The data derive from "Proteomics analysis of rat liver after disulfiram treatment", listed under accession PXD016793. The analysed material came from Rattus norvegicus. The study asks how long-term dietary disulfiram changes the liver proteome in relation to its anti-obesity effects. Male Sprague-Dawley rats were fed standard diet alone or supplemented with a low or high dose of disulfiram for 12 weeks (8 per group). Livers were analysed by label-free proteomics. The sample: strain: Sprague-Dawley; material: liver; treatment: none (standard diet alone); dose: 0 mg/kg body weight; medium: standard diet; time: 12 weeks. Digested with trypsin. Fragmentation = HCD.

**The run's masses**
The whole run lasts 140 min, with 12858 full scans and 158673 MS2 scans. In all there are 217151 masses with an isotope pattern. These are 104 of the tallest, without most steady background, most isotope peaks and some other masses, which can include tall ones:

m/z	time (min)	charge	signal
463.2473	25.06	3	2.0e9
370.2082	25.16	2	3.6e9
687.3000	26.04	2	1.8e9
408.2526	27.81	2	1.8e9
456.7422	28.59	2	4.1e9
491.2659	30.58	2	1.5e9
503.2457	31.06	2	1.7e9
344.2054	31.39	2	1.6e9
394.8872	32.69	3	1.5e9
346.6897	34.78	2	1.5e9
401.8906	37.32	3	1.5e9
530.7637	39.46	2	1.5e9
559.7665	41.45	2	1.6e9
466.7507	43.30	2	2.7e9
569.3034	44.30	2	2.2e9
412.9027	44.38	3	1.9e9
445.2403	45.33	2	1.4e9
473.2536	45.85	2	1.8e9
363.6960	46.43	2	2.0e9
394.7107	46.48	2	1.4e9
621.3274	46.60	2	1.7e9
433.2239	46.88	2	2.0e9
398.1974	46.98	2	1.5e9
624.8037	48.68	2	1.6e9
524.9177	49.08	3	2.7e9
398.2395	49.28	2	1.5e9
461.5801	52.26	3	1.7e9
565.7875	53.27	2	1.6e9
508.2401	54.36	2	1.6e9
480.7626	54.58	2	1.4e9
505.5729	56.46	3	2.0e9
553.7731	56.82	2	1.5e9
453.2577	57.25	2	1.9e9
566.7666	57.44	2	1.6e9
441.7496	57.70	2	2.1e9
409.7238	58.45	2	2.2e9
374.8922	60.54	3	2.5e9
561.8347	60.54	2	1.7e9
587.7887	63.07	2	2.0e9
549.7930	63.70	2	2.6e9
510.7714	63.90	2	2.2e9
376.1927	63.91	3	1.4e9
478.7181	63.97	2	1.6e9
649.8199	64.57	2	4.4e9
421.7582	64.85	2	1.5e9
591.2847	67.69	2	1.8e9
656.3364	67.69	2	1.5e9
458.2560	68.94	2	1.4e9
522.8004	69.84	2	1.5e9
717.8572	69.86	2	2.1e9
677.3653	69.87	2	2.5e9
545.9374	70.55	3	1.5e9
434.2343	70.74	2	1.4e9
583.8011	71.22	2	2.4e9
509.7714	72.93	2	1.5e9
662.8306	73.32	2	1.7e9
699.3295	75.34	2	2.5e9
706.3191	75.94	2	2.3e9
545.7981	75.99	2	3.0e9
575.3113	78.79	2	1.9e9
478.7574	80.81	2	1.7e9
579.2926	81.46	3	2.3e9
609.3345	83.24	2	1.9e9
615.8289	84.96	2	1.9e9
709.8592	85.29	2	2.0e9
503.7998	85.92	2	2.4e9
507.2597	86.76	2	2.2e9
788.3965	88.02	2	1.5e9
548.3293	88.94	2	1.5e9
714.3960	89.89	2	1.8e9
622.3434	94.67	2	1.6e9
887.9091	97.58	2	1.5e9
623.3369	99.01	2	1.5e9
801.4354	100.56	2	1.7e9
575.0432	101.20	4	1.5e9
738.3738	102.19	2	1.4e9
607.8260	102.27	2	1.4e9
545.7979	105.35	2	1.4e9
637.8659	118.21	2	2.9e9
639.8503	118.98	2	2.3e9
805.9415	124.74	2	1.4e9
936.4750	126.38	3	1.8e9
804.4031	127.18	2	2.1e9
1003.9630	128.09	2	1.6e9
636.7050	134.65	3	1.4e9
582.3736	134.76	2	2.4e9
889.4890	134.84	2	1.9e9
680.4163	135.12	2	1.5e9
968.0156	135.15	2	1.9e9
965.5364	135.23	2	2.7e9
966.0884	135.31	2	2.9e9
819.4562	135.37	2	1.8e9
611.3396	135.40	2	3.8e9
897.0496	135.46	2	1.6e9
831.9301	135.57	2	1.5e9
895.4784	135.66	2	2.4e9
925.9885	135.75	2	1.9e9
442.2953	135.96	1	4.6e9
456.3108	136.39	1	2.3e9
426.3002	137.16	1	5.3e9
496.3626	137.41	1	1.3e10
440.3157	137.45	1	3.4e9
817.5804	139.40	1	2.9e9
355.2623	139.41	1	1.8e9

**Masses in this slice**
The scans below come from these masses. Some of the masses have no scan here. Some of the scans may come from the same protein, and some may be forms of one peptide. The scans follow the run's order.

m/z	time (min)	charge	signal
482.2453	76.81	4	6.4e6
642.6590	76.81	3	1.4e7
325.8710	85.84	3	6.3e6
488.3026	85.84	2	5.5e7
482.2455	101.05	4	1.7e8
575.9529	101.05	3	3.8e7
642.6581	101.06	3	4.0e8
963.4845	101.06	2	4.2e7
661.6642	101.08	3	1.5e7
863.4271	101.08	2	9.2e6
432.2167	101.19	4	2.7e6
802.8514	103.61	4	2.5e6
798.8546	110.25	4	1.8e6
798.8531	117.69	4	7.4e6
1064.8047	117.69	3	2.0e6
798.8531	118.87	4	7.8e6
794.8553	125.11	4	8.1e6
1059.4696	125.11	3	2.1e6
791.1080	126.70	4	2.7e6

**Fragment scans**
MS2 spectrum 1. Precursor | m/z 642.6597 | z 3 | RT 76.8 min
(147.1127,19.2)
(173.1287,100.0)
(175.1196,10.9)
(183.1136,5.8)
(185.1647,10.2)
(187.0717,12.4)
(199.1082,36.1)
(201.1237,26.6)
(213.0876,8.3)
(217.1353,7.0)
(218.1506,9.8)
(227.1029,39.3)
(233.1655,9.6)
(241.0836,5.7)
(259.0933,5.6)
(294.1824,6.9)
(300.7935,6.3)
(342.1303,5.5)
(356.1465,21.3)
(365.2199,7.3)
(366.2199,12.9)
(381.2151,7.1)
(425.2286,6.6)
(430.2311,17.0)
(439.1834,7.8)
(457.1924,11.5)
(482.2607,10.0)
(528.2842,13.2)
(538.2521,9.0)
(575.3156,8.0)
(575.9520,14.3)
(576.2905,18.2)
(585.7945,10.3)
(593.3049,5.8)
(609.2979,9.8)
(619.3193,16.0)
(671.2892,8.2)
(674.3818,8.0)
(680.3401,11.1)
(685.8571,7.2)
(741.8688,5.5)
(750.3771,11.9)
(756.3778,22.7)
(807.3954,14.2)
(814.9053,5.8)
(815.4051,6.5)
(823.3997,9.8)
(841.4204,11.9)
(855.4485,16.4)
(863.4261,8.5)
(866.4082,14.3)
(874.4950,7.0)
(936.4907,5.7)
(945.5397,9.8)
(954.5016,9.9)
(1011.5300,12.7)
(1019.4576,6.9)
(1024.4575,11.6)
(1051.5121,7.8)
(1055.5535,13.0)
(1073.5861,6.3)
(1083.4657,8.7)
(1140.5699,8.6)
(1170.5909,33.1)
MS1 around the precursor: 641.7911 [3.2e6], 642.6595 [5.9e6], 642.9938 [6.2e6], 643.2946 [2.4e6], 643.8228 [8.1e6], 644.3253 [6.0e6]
Peak identities:
147.1127	y1
294.1824	y2
381.2151	y3
482.2607	y4
619.3193	y5
855.4485	y7
528.2842	y9++
585.7945	y10++
685.8571	y12++
750.3771	y13++
814.9053	y14++
863.4261	y15++
575.9520	y15+++
201.1237	b2
756.3778	b7
1170.5909	b11
741.8688	y13-NH3++
183.1136	b2-H2O
538.2521	b5-H2O
173.1287	a2
199.1082	int. PE-CO
227.1029	int. PE
241.0836	int. EE-H2O
259.0933	int. EE
356.1465	int. PEE
457.1924	int. PEET
671.2892	int. PEETVD
576.2905	y15+++ isotope
815.4051	y14++ isotope
Top hit: SLPEETVDSIVHHTSFK
How sure: 99%
Probable second peptide in the scan: VLQATVVAVGSGGK, 2+, precursor 643.38. Ions: y7 575.3156, y8 674.3818, y10 874.4950, y11 945.5397

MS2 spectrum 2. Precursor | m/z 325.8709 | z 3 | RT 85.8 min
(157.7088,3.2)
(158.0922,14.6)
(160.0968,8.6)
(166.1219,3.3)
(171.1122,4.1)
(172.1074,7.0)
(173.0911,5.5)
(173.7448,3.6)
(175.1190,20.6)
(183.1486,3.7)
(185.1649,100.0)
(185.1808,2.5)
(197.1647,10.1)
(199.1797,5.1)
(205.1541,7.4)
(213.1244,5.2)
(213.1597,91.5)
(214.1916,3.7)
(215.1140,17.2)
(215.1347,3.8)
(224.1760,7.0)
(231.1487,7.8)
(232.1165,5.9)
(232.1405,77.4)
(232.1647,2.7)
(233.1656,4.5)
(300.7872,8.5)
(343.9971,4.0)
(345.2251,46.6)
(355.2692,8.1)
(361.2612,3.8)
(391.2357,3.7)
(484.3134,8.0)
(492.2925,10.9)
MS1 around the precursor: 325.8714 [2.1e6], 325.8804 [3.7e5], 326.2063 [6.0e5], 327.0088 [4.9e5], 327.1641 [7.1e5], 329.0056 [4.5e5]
Peak identities:
175.1190	y1
232.1405	y2
345.2251	y3
492.2925	y4
355.2692	b3
484.3134	b4
158.0922	y1-NH3
215.1140	y2-NH3
224.1760	b2-H2O
214.1916	a2
171.1122	int. LG
Top hit: KILEFLGR
How sure: 99%

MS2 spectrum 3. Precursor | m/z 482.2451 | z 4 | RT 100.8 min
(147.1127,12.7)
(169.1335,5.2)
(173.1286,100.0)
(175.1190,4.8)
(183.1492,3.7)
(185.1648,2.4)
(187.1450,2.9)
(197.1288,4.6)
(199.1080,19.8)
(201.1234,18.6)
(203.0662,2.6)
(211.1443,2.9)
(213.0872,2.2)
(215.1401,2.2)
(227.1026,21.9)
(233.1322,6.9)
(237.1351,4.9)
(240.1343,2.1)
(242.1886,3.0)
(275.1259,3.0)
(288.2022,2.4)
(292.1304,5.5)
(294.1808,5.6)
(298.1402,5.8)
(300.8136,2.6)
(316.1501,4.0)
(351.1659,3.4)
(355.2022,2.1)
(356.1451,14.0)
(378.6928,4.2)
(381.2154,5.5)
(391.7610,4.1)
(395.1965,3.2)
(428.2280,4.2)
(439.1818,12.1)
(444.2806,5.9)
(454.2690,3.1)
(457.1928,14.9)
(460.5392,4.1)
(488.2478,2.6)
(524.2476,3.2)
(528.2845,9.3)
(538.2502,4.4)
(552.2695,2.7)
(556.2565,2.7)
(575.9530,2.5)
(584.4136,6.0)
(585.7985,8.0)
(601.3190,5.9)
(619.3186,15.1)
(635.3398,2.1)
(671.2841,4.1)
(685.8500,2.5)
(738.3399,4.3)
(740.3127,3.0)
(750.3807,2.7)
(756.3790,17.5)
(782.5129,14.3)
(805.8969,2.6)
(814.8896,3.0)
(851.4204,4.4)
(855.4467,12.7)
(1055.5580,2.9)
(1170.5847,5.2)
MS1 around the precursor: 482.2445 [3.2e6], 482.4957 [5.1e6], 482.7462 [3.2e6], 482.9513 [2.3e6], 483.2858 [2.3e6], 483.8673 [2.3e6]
Same neutral mass as scan 1, at another charge, but 24 min later. The peaks in common include scan 1's y5, y7, y9++, y10++, y12++, y13++, y14++ and y15+++.
Peak identities:
147.1127	y1
294.1808	y2
381.2154	y3
619.3186	y5
378.6928	y6++
855.4467	y7
428.2280	y7++
1055.5580	y9
528.2845	y9++
585.7985	y10++
635.3398	y11++
685.8500	y12++
750.3807	y13++
814.8896	y14++
575.9530	y15+++
201.1234	b2
556.2565	b5
756.3790	b7
1170.5847	b11
805.8969	y14-H2O++
538.2502	b5-H2O
173.1286	a2
183.1492	int. LP-CO
199.1080	int. PE-CO
203.0662	int. DS
211.1443	int. LP
227.1026	int. PE
237.1351	int. VH
275.1259	int. HH
298.1402	int. TVD-H2O
316.1501	int. TVD
356.1451	int. PEE
457.1928	int. PEET
671.2841	int. PEETVD
Top hit: SLPEETVDSIVHHTSFK
How sure: 99%

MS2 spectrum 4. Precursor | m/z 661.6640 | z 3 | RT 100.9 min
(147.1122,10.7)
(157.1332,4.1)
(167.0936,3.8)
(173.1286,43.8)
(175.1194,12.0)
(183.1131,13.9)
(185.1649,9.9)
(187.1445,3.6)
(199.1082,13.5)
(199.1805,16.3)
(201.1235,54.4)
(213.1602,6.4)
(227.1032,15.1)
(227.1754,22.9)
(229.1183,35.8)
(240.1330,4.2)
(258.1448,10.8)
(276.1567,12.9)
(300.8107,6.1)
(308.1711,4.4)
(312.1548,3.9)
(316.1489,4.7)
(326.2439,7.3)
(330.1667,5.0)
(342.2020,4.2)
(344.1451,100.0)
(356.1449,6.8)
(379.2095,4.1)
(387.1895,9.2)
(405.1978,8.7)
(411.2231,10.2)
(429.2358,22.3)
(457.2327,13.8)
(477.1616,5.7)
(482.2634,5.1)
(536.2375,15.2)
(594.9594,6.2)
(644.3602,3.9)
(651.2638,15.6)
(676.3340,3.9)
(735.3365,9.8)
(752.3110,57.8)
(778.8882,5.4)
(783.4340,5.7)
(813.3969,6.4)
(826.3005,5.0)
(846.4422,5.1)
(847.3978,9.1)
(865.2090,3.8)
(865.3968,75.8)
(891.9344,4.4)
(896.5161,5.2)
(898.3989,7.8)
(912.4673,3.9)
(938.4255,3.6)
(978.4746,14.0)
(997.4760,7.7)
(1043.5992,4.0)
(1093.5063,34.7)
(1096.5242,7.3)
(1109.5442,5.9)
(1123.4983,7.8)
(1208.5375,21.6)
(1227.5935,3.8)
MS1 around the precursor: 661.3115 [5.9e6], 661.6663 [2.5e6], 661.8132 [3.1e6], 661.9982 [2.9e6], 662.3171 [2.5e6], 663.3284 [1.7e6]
Relative to scan 1, the neutral mass is about 57.01 Da heavier. Shared peaks include scan 1's b2, y1 and y4. Moved by the same mass, divided by the ion's charge: that scan's y5 to 676.3340, y7 to 912.4673, y13++ to 778.8882, y15++ to 891.9344, y15+++ to 594.9594.
Peak identities:
147.1122	y1
482.2634	y4
676.3340	y5
813.3969	y6
912.4673	y7
778.8882	y13++
891.9344	y15++
594.9594	y15+++
201.1235	b2
183.1131	b2-H2O
173.1286	a2
Top hit: SLPEETVDSIVHH[Carbamidomethyl]TSFK
How sure: 65%
Alternative assignments: SLPEETVDSIVH[Carbamidomethyl]HTSFK (10%); something else (25%)

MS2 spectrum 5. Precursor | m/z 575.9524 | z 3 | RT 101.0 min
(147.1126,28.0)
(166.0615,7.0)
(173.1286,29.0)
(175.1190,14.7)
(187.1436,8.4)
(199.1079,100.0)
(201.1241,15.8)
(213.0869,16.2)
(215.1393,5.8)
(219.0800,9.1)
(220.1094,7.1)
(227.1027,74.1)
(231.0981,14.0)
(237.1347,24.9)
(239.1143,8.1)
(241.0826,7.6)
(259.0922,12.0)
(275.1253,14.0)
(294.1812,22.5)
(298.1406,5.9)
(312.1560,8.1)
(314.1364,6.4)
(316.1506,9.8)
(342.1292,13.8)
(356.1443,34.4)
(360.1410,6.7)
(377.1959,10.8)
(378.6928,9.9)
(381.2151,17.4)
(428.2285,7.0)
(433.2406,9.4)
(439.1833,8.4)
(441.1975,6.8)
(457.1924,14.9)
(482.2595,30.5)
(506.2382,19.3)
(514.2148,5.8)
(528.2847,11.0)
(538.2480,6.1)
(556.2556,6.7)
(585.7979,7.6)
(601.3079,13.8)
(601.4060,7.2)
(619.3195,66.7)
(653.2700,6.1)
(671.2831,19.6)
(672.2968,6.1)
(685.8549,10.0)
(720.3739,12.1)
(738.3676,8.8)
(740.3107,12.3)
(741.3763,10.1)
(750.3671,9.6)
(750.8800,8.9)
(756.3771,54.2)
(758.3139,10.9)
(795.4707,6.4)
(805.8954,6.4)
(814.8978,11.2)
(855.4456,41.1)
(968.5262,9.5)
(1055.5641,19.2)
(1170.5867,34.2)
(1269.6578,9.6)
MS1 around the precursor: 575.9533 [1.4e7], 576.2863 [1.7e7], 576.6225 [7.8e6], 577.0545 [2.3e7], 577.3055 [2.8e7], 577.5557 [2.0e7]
Against scan 3, the neutral mass is about 200.12 Da lighter. The two peak together, so the shorter may have broken off the longer in the ion source. The peaks in common include that scan's y6++, y7, y7++, y9, y9++, y10++, y12++ and y14++. Shifted by that mass: that scan's b5 to 356.1443 (b3 here), b7 to 556.2556 (b5 here).
Peak identities:
147.1126	y1
294.1812	y2
381.2151	y3
482.2595	y4
619.3195	y5
756.3771	y6
378.6928	y6++
855.4456	y7
428.2285	y7++
968.5262	y8
1055.5641	y9
528.2847	y9++
1170.5867	y10
585.7979	y10++
1269.6578	y11
685.8549	y12++
814.8978	y14++
227.1027	b2
356.1443	b3
457.1924	b4
556.2556	b5
671.2831	b6
758.3139	b7
601.3079	y5-H2O
738.3676	y6-H2O
741.3763	y13-H2O++
805.8954	y14-H2O++
439.1833	b4-H2O
538.2480	b5-H2O
653.2700	b6-H2O
740.3107	b7-H2O
199.1079	a2
173.1286	int. TV-CO
201.1241	int. TV
213.0869	int. ET-H2O
231.0981	int. ET
237.1347	int. VH
239.1143	int. HT
241.0826	int. EE-H2O
259.0922	int. EE
275.1253	int. HH
298.1406	int. TVD-H2O
316.1506	int. TVD
342.1292	int. EET-H2O
360.1410	int. EET
Top hit: PEETVDSIVHHTSFK
How sure: 99%

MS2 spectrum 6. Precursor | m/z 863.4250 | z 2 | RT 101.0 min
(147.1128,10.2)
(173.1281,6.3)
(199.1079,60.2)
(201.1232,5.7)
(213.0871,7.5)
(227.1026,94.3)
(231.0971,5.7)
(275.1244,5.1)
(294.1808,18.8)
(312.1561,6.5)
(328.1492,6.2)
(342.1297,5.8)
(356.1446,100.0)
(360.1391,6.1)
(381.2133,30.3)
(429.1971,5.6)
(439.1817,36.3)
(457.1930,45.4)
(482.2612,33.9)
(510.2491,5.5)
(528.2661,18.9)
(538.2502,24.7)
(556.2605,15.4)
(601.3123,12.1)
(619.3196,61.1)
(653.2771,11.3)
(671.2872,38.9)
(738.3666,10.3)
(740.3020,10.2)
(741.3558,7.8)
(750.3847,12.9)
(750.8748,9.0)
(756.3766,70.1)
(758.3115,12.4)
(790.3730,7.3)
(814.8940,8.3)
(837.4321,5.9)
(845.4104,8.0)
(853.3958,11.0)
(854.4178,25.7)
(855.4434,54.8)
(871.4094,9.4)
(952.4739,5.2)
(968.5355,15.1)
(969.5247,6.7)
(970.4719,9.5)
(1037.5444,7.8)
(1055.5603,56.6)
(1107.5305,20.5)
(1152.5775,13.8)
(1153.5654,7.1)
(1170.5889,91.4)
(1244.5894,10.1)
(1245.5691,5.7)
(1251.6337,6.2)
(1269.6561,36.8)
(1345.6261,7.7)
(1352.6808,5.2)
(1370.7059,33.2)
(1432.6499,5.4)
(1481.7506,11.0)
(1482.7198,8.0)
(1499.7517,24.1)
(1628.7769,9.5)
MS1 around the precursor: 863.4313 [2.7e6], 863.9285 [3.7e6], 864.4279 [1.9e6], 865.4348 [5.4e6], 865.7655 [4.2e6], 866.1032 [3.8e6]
Same neutral mass as scan 5, in a different charge state and at about the same time. Shared peaks include that scan's y5, y6, y7, y8, y9, y10, y11 and y14++.
Peak identities:
147.1128	y1
294.1808	y2
381.2133	y3
482.2612	y4
619.3196	y5
756.3766	y6
855.4434	y7
968.5355	y8
1055.5603	y9
1170.5889	y10
1269.6561	y11
1370.7059	y12
1499.7517	y13
750.3847	y13++
1628.7769	y14
814.8940	y14++
227.1026	b2
356.1446	b3
457.1930	b4
556.2605	b5
671.2872	b6
871.4094	b8
970.4719	b9
1107.5305	b10
1244.5894	b11
1345.6261	b12
790.3730	b14++
601.3123	y5-H2O
738.3666	y6-H2O
837.4321	y7-H2O
1037.5444	y9-H2O
1152.5775	y10-H2O
1153.5654	y10-NH3
1482.7198	y13-NH3
439.1817	b4-H2O
538.2502	b5-H2O
653.2771	b6-H2O
740.3020	b7-H2O
853.3958	b8-H2O
199.1079	a2
328.1492	a3
429.1971	a4
528.2661	a5
854.4178	prec-H2O++
173.1281	int. TV-CO
201.1232	int. TV
213.0871	int. ET-H2O
231.0971	int. ET
275.1244	int. HH
342.1297	int. EET-H2O
360.1391	int. EET
Top hit: PEETVDSIVHHTSFK
How sure: 99%

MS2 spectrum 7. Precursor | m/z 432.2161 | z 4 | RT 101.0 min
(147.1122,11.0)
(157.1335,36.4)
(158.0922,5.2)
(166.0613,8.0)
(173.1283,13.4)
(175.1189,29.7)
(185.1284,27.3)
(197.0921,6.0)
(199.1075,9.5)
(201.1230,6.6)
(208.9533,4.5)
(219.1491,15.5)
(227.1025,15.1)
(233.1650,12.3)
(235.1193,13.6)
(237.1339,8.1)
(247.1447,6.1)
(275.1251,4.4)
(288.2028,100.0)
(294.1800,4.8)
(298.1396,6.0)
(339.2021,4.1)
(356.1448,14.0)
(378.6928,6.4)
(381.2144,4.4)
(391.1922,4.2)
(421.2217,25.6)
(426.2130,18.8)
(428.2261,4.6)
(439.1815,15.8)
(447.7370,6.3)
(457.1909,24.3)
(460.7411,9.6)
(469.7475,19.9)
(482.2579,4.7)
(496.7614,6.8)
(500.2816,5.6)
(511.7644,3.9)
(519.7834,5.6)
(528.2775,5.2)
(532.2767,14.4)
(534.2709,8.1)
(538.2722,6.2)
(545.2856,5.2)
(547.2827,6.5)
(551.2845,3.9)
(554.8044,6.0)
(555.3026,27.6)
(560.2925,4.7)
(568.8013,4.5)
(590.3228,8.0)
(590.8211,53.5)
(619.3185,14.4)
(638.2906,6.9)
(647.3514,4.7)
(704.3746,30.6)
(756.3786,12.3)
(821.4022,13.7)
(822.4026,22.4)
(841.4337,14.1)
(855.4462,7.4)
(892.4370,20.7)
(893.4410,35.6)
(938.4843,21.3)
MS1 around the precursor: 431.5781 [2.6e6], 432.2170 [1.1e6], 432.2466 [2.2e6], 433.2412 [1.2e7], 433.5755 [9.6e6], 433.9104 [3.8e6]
Same neutral mass as scan 5, at another charge and at about the same time. Shared peaks include that scan's y3, y4, y5, y6, y6++, y7, y7++ and y9++.
Peak identities:
147.1122	y1
294.1800	y2
381.2144	y3
482.2579	y4
619.3185	y5
756.3786	y6
378.6928	y6++
855.4462	y7
428.2261	y7++
528.2775	y9++
227.1025	b2
356.1448	b3
457.1909	b4
439.1815	b4-H2O
199.1075	a2
Top hit: PEETVDSIVHHTSFK
How sure: 99%

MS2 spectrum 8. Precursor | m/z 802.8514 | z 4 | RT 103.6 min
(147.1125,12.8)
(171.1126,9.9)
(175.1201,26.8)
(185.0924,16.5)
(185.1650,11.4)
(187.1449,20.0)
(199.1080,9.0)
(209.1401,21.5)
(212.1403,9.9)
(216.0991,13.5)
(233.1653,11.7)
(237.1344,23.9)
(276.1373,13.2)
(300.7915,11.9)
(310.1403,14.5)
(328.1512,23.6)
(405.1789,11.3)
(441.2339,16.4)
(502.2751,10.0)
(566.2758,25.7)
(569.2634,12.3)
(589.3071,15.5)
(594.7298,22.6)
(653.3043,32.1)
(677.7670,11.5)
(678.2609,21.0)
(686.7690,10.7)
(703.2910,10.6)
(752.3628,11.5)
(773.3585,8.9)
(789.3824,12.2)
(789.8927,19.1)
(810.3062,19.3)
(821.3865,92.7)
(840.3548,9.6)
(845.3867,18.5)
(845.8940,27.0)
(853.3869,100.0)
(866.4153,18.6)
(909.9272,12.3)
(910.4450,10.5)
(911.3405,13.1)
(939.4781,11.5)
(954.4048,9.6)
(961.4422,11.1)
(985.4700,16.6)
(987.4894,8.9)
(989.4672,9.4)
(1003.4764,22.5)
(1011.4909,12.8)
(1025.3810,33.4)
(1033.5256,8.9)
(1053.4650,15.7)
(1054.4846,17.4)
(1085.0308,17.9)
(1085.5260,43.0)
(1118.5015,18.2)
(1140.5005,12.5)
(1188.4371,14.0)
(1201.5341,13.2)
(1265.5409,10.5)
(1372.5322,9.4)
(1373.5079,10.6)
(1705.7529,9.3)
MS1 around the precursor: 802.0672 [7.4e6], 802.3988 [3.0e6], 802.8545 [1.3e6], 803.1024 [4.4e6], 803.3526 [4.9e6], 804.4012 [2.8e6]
Peak identities:
175.1201	y1
987.4894	y8
1265.5409	y10
1705.7529	y14
853.3869	y14++
569.2634	y14+++
909.9272	y15++
276.1373	b2
405.1789	b3
810.3062	b6
911.3405	b7
1025.3810	b8
1188.4371	b9
594.7298	b9++
212.1403	b2-CH4SO
1372.5322	b11-H2O
1373.5079	b11-NH3
686.7690	b11-H2O++
310.1403	int. PTE-H2O
328.1512	int. PTE
441.2339	int. IPTE
Top hit: M[Oxidation]KENC[Carbamidomethyl]MTNYTTIPTEIM[Dioxidation]DHNVSPFMR
How sure: 35%
Alternative assignments: something else (65%)

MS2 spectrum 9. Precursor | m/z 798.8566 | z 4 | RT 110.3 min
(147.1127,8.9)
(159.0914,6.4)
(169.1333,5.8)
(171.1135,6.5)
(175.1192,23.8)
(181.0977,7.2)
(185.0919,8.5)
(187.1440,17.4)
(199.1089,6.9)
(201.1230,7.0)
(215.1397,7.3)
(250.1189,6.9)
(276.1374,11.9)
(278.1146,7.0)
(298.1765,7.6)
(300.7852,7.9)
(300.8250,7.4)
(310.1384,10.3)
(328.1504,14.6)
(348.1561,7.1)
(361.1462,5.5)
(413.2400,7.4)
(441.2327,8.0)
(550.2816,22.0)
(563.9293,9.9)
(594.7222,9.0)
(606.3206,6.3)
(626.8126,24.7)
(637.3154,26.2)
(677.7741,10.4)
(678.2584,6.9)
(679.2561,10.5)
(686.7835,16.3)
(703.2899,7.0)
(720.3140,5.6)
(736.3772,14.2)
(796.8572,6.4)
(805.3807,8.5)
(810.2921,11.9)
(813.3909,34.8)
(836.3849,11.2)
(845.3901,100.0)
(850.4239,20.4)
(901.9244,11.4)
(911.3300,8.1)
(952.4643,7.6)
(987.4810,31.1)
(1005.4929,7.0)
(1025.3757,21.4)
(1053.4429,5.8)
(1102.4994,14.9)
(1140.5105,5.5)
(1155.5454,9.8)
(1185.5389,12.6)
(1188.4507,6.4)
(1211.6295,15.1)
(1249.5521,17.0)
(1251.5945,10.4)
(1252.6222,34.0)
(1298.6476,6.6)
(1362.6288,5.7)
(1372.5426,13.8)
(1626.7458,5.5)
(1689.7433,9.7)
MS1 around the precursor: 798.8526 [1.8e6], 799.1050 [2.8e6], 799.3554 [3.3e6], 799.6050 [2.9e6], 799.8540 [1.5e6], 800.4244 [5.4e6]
Peak identities:
175.1192	y1
550.2816	y4
637.3154	y5
736.3772	y6
850.4239	y7
987.4810	y8
1102.4994	y9
1249.5521	y10
1362.6288	y11
796.8572	y13++
1689.7433	y14
845.3901	y14++
563.9293	y14+++
901.9244	y15++
952.4643	y16++
276.1374	b2
679.2561	b5
810.2921	b6
911.3300	b7
1025.3757	b8
1188.4507	b9
594.7222	b9++
1185.5389	y10-CH4SO
813.3909	y14-CH4SO++
836.3849	y14-H2O++
1372.5426	b11-H2O
686.7835	b11-H2O++
171.1135	int. PT-CO
181.0977	int. PT-H2O
185.0919	int. SP
187.1440	int. TI-CO
199.1089	int. PT
215.1397	int. TI
250.1189	int. NY-CO
278.1146	int. NY
310.1384	int. PTE-H2O
328.1504	int. PTE
413.2400	int. TTIP
441.2327	int. IPTE
Top hit: M[Oxidation]KENC[Carbamidomethyl]MTNYTTIPTEIM[Oxidation]DHNVSPFMR
How sure: 98%

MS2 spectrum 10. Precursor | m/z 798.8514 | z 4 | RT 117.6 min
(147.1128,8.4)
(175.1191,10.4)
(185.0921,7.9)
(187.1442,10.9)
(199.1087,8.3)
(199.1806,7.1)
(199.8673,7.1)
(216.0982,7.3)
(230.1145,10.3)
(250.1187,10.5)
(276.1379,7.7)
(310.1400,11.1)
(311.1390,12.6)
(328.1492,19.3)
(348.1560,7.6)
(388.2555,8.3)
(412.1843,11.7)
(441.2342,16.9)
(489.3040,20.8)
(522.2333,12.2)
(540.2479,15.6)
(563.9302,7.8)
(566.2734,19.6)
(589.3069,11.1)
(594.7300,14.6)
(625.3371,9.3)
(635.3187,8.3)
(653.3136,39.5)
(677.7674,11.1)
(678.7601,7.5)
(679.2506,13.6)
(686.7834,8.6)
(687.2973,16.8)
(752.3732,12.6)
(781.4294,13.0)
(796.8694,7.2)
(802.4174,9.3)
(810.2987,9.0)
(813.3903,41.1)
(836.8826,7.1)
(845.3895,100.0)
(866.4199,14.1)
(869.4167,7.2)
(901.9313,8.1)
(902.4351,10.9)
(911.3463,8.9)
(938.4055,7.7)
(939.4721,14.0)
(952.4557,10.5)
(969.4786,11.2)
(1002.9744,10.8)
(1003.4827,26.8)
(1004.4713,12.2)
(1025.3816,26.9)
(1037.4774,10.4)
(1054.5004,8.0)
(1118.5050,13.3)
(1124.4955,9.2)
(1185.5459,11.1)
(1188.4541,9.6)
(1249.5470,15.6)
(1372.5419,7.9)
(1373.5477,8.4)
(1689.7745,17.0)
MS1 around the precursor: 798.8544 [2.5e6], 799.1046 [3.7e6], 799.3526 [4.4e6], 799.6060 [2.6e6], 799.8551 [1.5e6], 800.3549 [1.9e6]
The same precursor as scan 9, but 7 min later. A modification may sit on another residue here, which would move the fragments between the two sites. Shared peaks include that scan's y1, y10, y13++, y14, y14++, y14+++, y15++ and y16++.
Peak identities:
175.1191	y1
566.2734	y4
653.3136	y5
752.3732	y6
866.4199	y7
1003.4827	y8
1118.5050	y9
1249.5470	y10
796.8694	y13++
1689.7745	y14
845.3895	y14++
563.9302	y14+++
901.9313	y15++
952.4557	y16++
635.3187	y16+++
1002.9744	y17++
276.1379	b2
679.2506	b5
810.2987	b6
911.3463	b7
1025.3816	b8
1188.4541	b9
594.7300	b9++
589.3069	y5-CH4SO
802.4174	y7-CH4SO
1185.5459	y10-CH4SO
813.3903	y14-CH4SO++
836.8826	y14-NH3++
1372.5419	b11-H2O
686.7834	b11-H2O++
185.0921	int. SP
199.1087	int. PT
216.0982	int. TN
310.1400	int. PTE-H2O
328.1492	int. PTE
441.2342	int. IPTE
902.4351	y15++ isotope
1373.5477	b11-H2O isotope
Top hit: M[Oxidation]KENC[Carbamidomethyl]MTNYTTIPTEIMDHNVSPFM[Oxidation]R
How sure: 98%

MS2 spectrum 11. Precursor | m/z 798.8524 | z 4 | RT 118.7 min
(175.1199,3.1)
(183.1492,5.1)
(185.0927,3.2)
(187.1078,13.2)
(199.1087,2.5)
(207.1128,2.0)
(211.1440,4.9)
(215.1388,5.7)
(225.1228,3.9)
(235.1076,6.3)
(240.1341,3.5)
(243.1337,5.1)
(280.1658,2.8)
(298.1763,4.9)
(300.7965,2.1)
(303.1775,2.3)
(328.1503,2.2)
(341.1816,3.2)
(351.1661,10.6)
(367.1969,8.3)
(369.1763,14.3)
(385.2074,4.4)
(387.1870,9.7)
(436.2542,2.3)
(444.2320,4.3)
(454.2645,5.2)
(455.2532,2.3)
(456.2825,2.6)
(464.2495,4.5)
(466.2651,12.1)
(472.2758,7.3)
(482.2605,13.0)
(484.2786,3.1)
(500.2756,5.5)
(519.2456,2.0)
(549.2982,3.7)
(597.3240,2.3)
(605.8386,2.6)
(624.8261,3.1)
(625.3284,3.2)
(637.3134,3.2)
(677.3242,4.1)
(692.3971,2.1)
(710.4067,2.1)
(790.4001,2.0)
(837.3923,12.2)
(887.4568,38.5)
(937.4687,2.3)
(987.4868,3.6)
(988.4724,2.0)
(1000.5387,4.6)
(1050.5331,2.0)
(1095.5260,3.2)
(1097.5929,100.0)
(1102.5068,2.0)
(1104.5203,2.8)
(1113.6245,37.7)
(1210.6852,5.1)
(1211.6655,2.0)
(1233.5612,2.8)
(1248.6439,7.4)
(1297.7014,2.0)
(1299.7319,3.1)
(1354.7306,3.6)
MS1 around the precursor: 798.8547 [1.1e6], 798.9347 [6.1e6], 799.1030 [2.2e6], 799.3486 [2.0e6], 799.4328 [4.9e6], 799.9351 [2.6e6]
Same precursor as scan 9, but 8 min later. A modification may sit on another residue here, which would move the fragments between the two sites. Shared peaks include that scan's y1, y5, y8 and y9.
Peak identities:
175.1199	y1
637.3134	y5
987.4868	y8
1102.5068	y9
1233.5612	y10
837.3923	y14++
341.1816	b3-CH4SO
Top hit: M[Oxidation]KENC[Carbamidomethyl]M[Oxidation]TNYTTIPTEIMDHNVSPFMR
How sure: 60%
Alternative assignments: something else (40%)
Probable second peptide in the scan: ELGSLPLPLSASEQR, 2+, precursor 798.93. Ions: b2 243.1337, y2 303.1775, b4 387.1870, b5 500.2756, b6 597.3240, y6 677.3242, b7 710.4067, y8 887.4568, y9 1000.5387, y10 1097.5929, y11 1210.6852, y13 1354.7306

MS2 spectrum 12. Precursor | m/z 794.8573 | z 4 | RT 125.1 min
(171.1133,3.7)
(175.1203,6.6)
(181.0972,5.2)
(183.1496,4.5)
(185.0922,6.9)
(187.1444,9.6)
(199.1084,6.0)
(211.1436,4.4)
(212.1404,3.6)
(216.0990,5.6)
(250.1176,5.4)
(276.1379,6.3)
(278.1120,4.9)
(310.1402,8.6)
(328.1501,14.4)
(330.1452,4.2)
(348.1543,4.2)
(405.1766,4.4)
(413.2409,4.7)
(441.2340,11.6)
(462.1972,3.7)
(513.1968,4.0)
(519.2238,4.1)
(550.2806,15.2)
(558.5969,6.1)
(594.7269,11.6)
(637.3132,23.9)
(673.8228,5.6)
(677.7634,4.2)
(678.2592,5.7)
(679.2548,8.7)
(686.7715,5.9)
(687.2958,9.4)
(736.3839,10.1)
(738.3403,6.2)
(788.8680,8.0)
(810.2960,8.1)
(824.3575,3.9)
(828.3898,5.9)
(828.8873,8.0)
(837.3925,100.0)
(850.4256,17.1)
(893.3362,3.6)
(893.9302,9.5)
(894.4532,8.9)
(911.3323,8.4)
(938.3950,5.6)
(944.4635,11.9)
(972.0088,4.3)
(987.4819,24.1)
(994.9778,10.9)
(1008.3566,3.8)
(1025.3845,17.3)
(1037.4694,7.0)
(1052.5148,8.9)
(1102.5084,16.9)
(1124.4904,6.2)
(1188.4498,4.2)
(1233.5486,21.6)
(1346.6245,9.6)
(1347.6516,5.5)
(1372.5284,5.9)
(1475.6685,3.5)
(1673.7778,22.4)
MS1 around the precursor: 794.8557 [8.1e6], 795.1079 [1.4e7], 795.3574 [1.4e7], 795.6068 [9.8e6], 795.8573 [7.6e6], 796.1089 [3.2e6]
Relative to scan 10, this peptide measures about 15.98 Da lighter. The peaks in common include that scan's b2, b5, b6, b7, b8, b9, b9++ and y1. Shifted by that mass, divided by the ion's charge: scan 10's y6 to 736.3839, y7 to 850.4256, y9 to 1102.5084, y10 to 1233.5486, y13++ to 788.8680.
Peak identities:
175.1203	y1
550.2806	y4
637.3132	y5
736.3839	y6
850.4256	y7
987.4819	y8
1102.5084	y9
1233.5486	y10
1346.6245	y11
673.8228	y11++
1475.6685	y12
738.3403	y12++
788.8680	y13++
1673.7778	y14
837.3925	y14++
558.5969	y14+++
893.9302	y15++
944.4635	y16++
994.9778	y17++
276.1379	b2
405.1766	b3
519.2238	b4
679.2548	b5
810.2960	b6
911.3323	b7
1025.3845	b8
513.1968	b8++
1188.4498	b9
594.7269	b9++
828.3898	y14-H2O++
828.8873	y14-NH3++
212.1404	b2-CH4SO
893.3362	b7-H2O
1008.3566	b8-NH3
1372.5284	b11-H2O
686.7715	b11-H2O++
171.1133	int. PT-CO
181.0972	int. PT-H2O
183.1496	int. IP-CO
185.0922	int. SP
199.1084	int. PT
211.1436	int. IP
216.0990	int. TN
250.1176	int. NY-CO
278.1120	int. NY
310.1402	int. PTE-H2O
328.1501	int. PTE
413.2409	int. TTIP
441.2340	int. IPTE
Top hit: M[Oxidation]KENC[Carbamidomethyl]MTNYTTIPTEIMDHNVSPFMR
How sure: 99%

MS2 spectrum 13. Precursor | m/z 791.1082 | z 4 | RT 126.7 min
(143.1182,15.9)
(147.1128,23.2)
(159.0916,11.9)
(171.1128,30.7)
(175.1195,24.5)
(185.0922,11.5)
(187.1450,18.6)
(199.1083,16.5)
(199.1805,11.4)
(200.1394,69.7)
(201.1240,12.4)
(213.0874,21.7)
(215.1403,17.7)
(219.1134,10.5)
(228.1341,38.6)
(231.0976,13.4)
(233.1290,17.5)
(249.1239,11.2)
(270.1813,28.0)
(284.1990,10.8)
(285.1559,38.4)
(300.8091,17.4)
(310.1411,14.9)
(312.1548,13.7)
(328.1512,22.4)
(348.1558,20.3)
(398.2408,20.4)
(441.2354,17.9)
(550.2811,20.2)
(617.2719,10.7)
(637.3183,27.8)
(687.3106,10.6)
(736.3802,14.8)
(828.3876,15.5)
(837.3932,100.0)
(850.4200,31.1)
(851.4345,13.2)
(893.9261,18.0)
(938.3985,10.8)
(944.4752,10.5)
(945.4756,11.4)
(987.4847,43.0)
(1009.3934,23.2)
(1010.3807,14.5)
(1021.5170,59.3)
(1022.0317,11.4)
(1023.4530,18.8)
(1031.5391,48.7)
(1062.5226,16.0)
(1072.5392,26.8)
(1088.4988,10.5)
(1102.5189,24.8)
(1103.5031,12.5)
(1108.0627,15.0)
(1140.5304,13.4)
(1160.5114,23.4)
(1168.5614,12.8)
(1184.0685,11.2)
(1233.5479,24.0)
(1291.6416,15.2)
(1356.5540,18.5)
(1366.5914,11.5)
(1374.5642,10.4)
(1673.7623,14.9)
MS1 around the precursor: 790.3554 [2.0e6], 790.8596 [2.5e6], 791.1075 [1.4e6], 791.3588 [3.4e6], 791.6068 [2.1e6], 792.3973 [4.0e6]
Peak identities:
175.1195	y1
550.2811	y4
637.3183	y5
736.3802	y6
850.4200	y7
987.4847	y8
1102.5189	y9
1233.5479	y10
617.2719	y10++
1673.7623	y14
837.3932	y14++
893.9261	y15++
944.4752	y16++
1184.0685	y20++
1009.3934	b8
1374.5642	b11
828.3876	y14-H2O++
1356.5540	b11-H2O
310.1411	int. PTE-H2O
328.1512	int. PTE
441.2354	int. IPTE
Top hit: MKENC[Carbamidomethyl]MTNYTTIPTEIMDHNVSPFMR at M+1
How sure: 99%

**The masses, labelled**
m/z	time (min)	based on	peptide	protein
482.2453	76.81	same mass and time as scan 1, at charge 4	SLPEETVDSIVHHTSFK	Sult1a1
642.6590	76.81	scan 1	SLPEETVDSIVHHTSFK	Sult1a1
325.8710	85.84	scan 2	KILEFLGR	Sult1a1
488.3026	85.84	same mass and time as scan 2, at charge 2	KILEFLGR	Sult1a1
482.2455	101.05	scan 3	SLPEETVDSIVHHTSFK	Sult1a1
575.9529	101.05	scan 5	PEETVDSIVHHTSFK	Sult1a1
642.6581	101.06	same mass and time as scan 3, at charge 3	SLPEETVDSIVHHTSFK	Sult1a1
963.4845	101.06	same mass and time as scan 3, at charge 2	SLPEETVDSIVHHTSFK	Sult1a1
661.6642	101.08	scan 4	SLPEETVDSIVHH[Carbamidomethyl]TSFK (uncertain)	Sult1a1, if the peptide is right
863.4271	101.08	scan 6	PEETVDSIVHHTSFK	Sult1a1
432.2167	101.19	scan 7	PEETVDSIVHHTSFK	Sult1a1
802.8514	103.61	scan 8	M[Oxidation]KENC[Carbamidomethyl]MTNYTTIPTEIM[Dioxidation]DHNVSPFMR (only a guess)	Sult1a1, if the peptide is right
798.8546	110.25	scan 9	M[Oxidation]KENC[Carbamidomethyl]MTNYTTIPTEIM[Oxidation]DHNVSPFMR	Sult1a1
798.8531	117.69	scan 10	M[Oxidation]KENC[Carbamidomethyl]MTNYTTIPTEIMDHNVSPFM[Oxidation]R	Sult1a1
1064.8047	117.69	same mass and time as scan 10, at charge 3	M[Oxidation]KENC[Carbamidomethyl]MTNYTTIPTEIMDHNVSPFM[Oxidation]R	Sult1a1
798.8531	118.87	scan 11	M[Oxidation]KENC[Carbamidomethyl]M[Oxidation]TNYTTIPTEIMDHNVSPFMR (uncertain)	Sult1a1, if the peptide is right
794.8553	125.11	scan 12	M[Oxidation]KENC[Carbamidomethyl]MTNYTTIPTEIMDHNVSPFMR	Sult1a1
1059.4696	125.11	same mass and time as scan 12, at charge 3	M[Oxidation]KENC[Carbamidomethyl]MTNYTTIPTEIMDHNVSPFMR	Sult1a1
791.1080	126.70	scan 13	MKENC[Carbamidomethyl]MTNYTTIPTEIMDHNVSPFMR at M+1	Sult1a1

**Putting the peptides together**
- Scans 1, 2, 3, 5, 6, 7, 9, 10, 12 and 13: 4 peptides of Sulfotransferase 1A1 (Sult1a1, P17988). These scans cover residues 202-226 and 228-253 of its 291 residues. Scans 4, 8 and 11 may belong here too.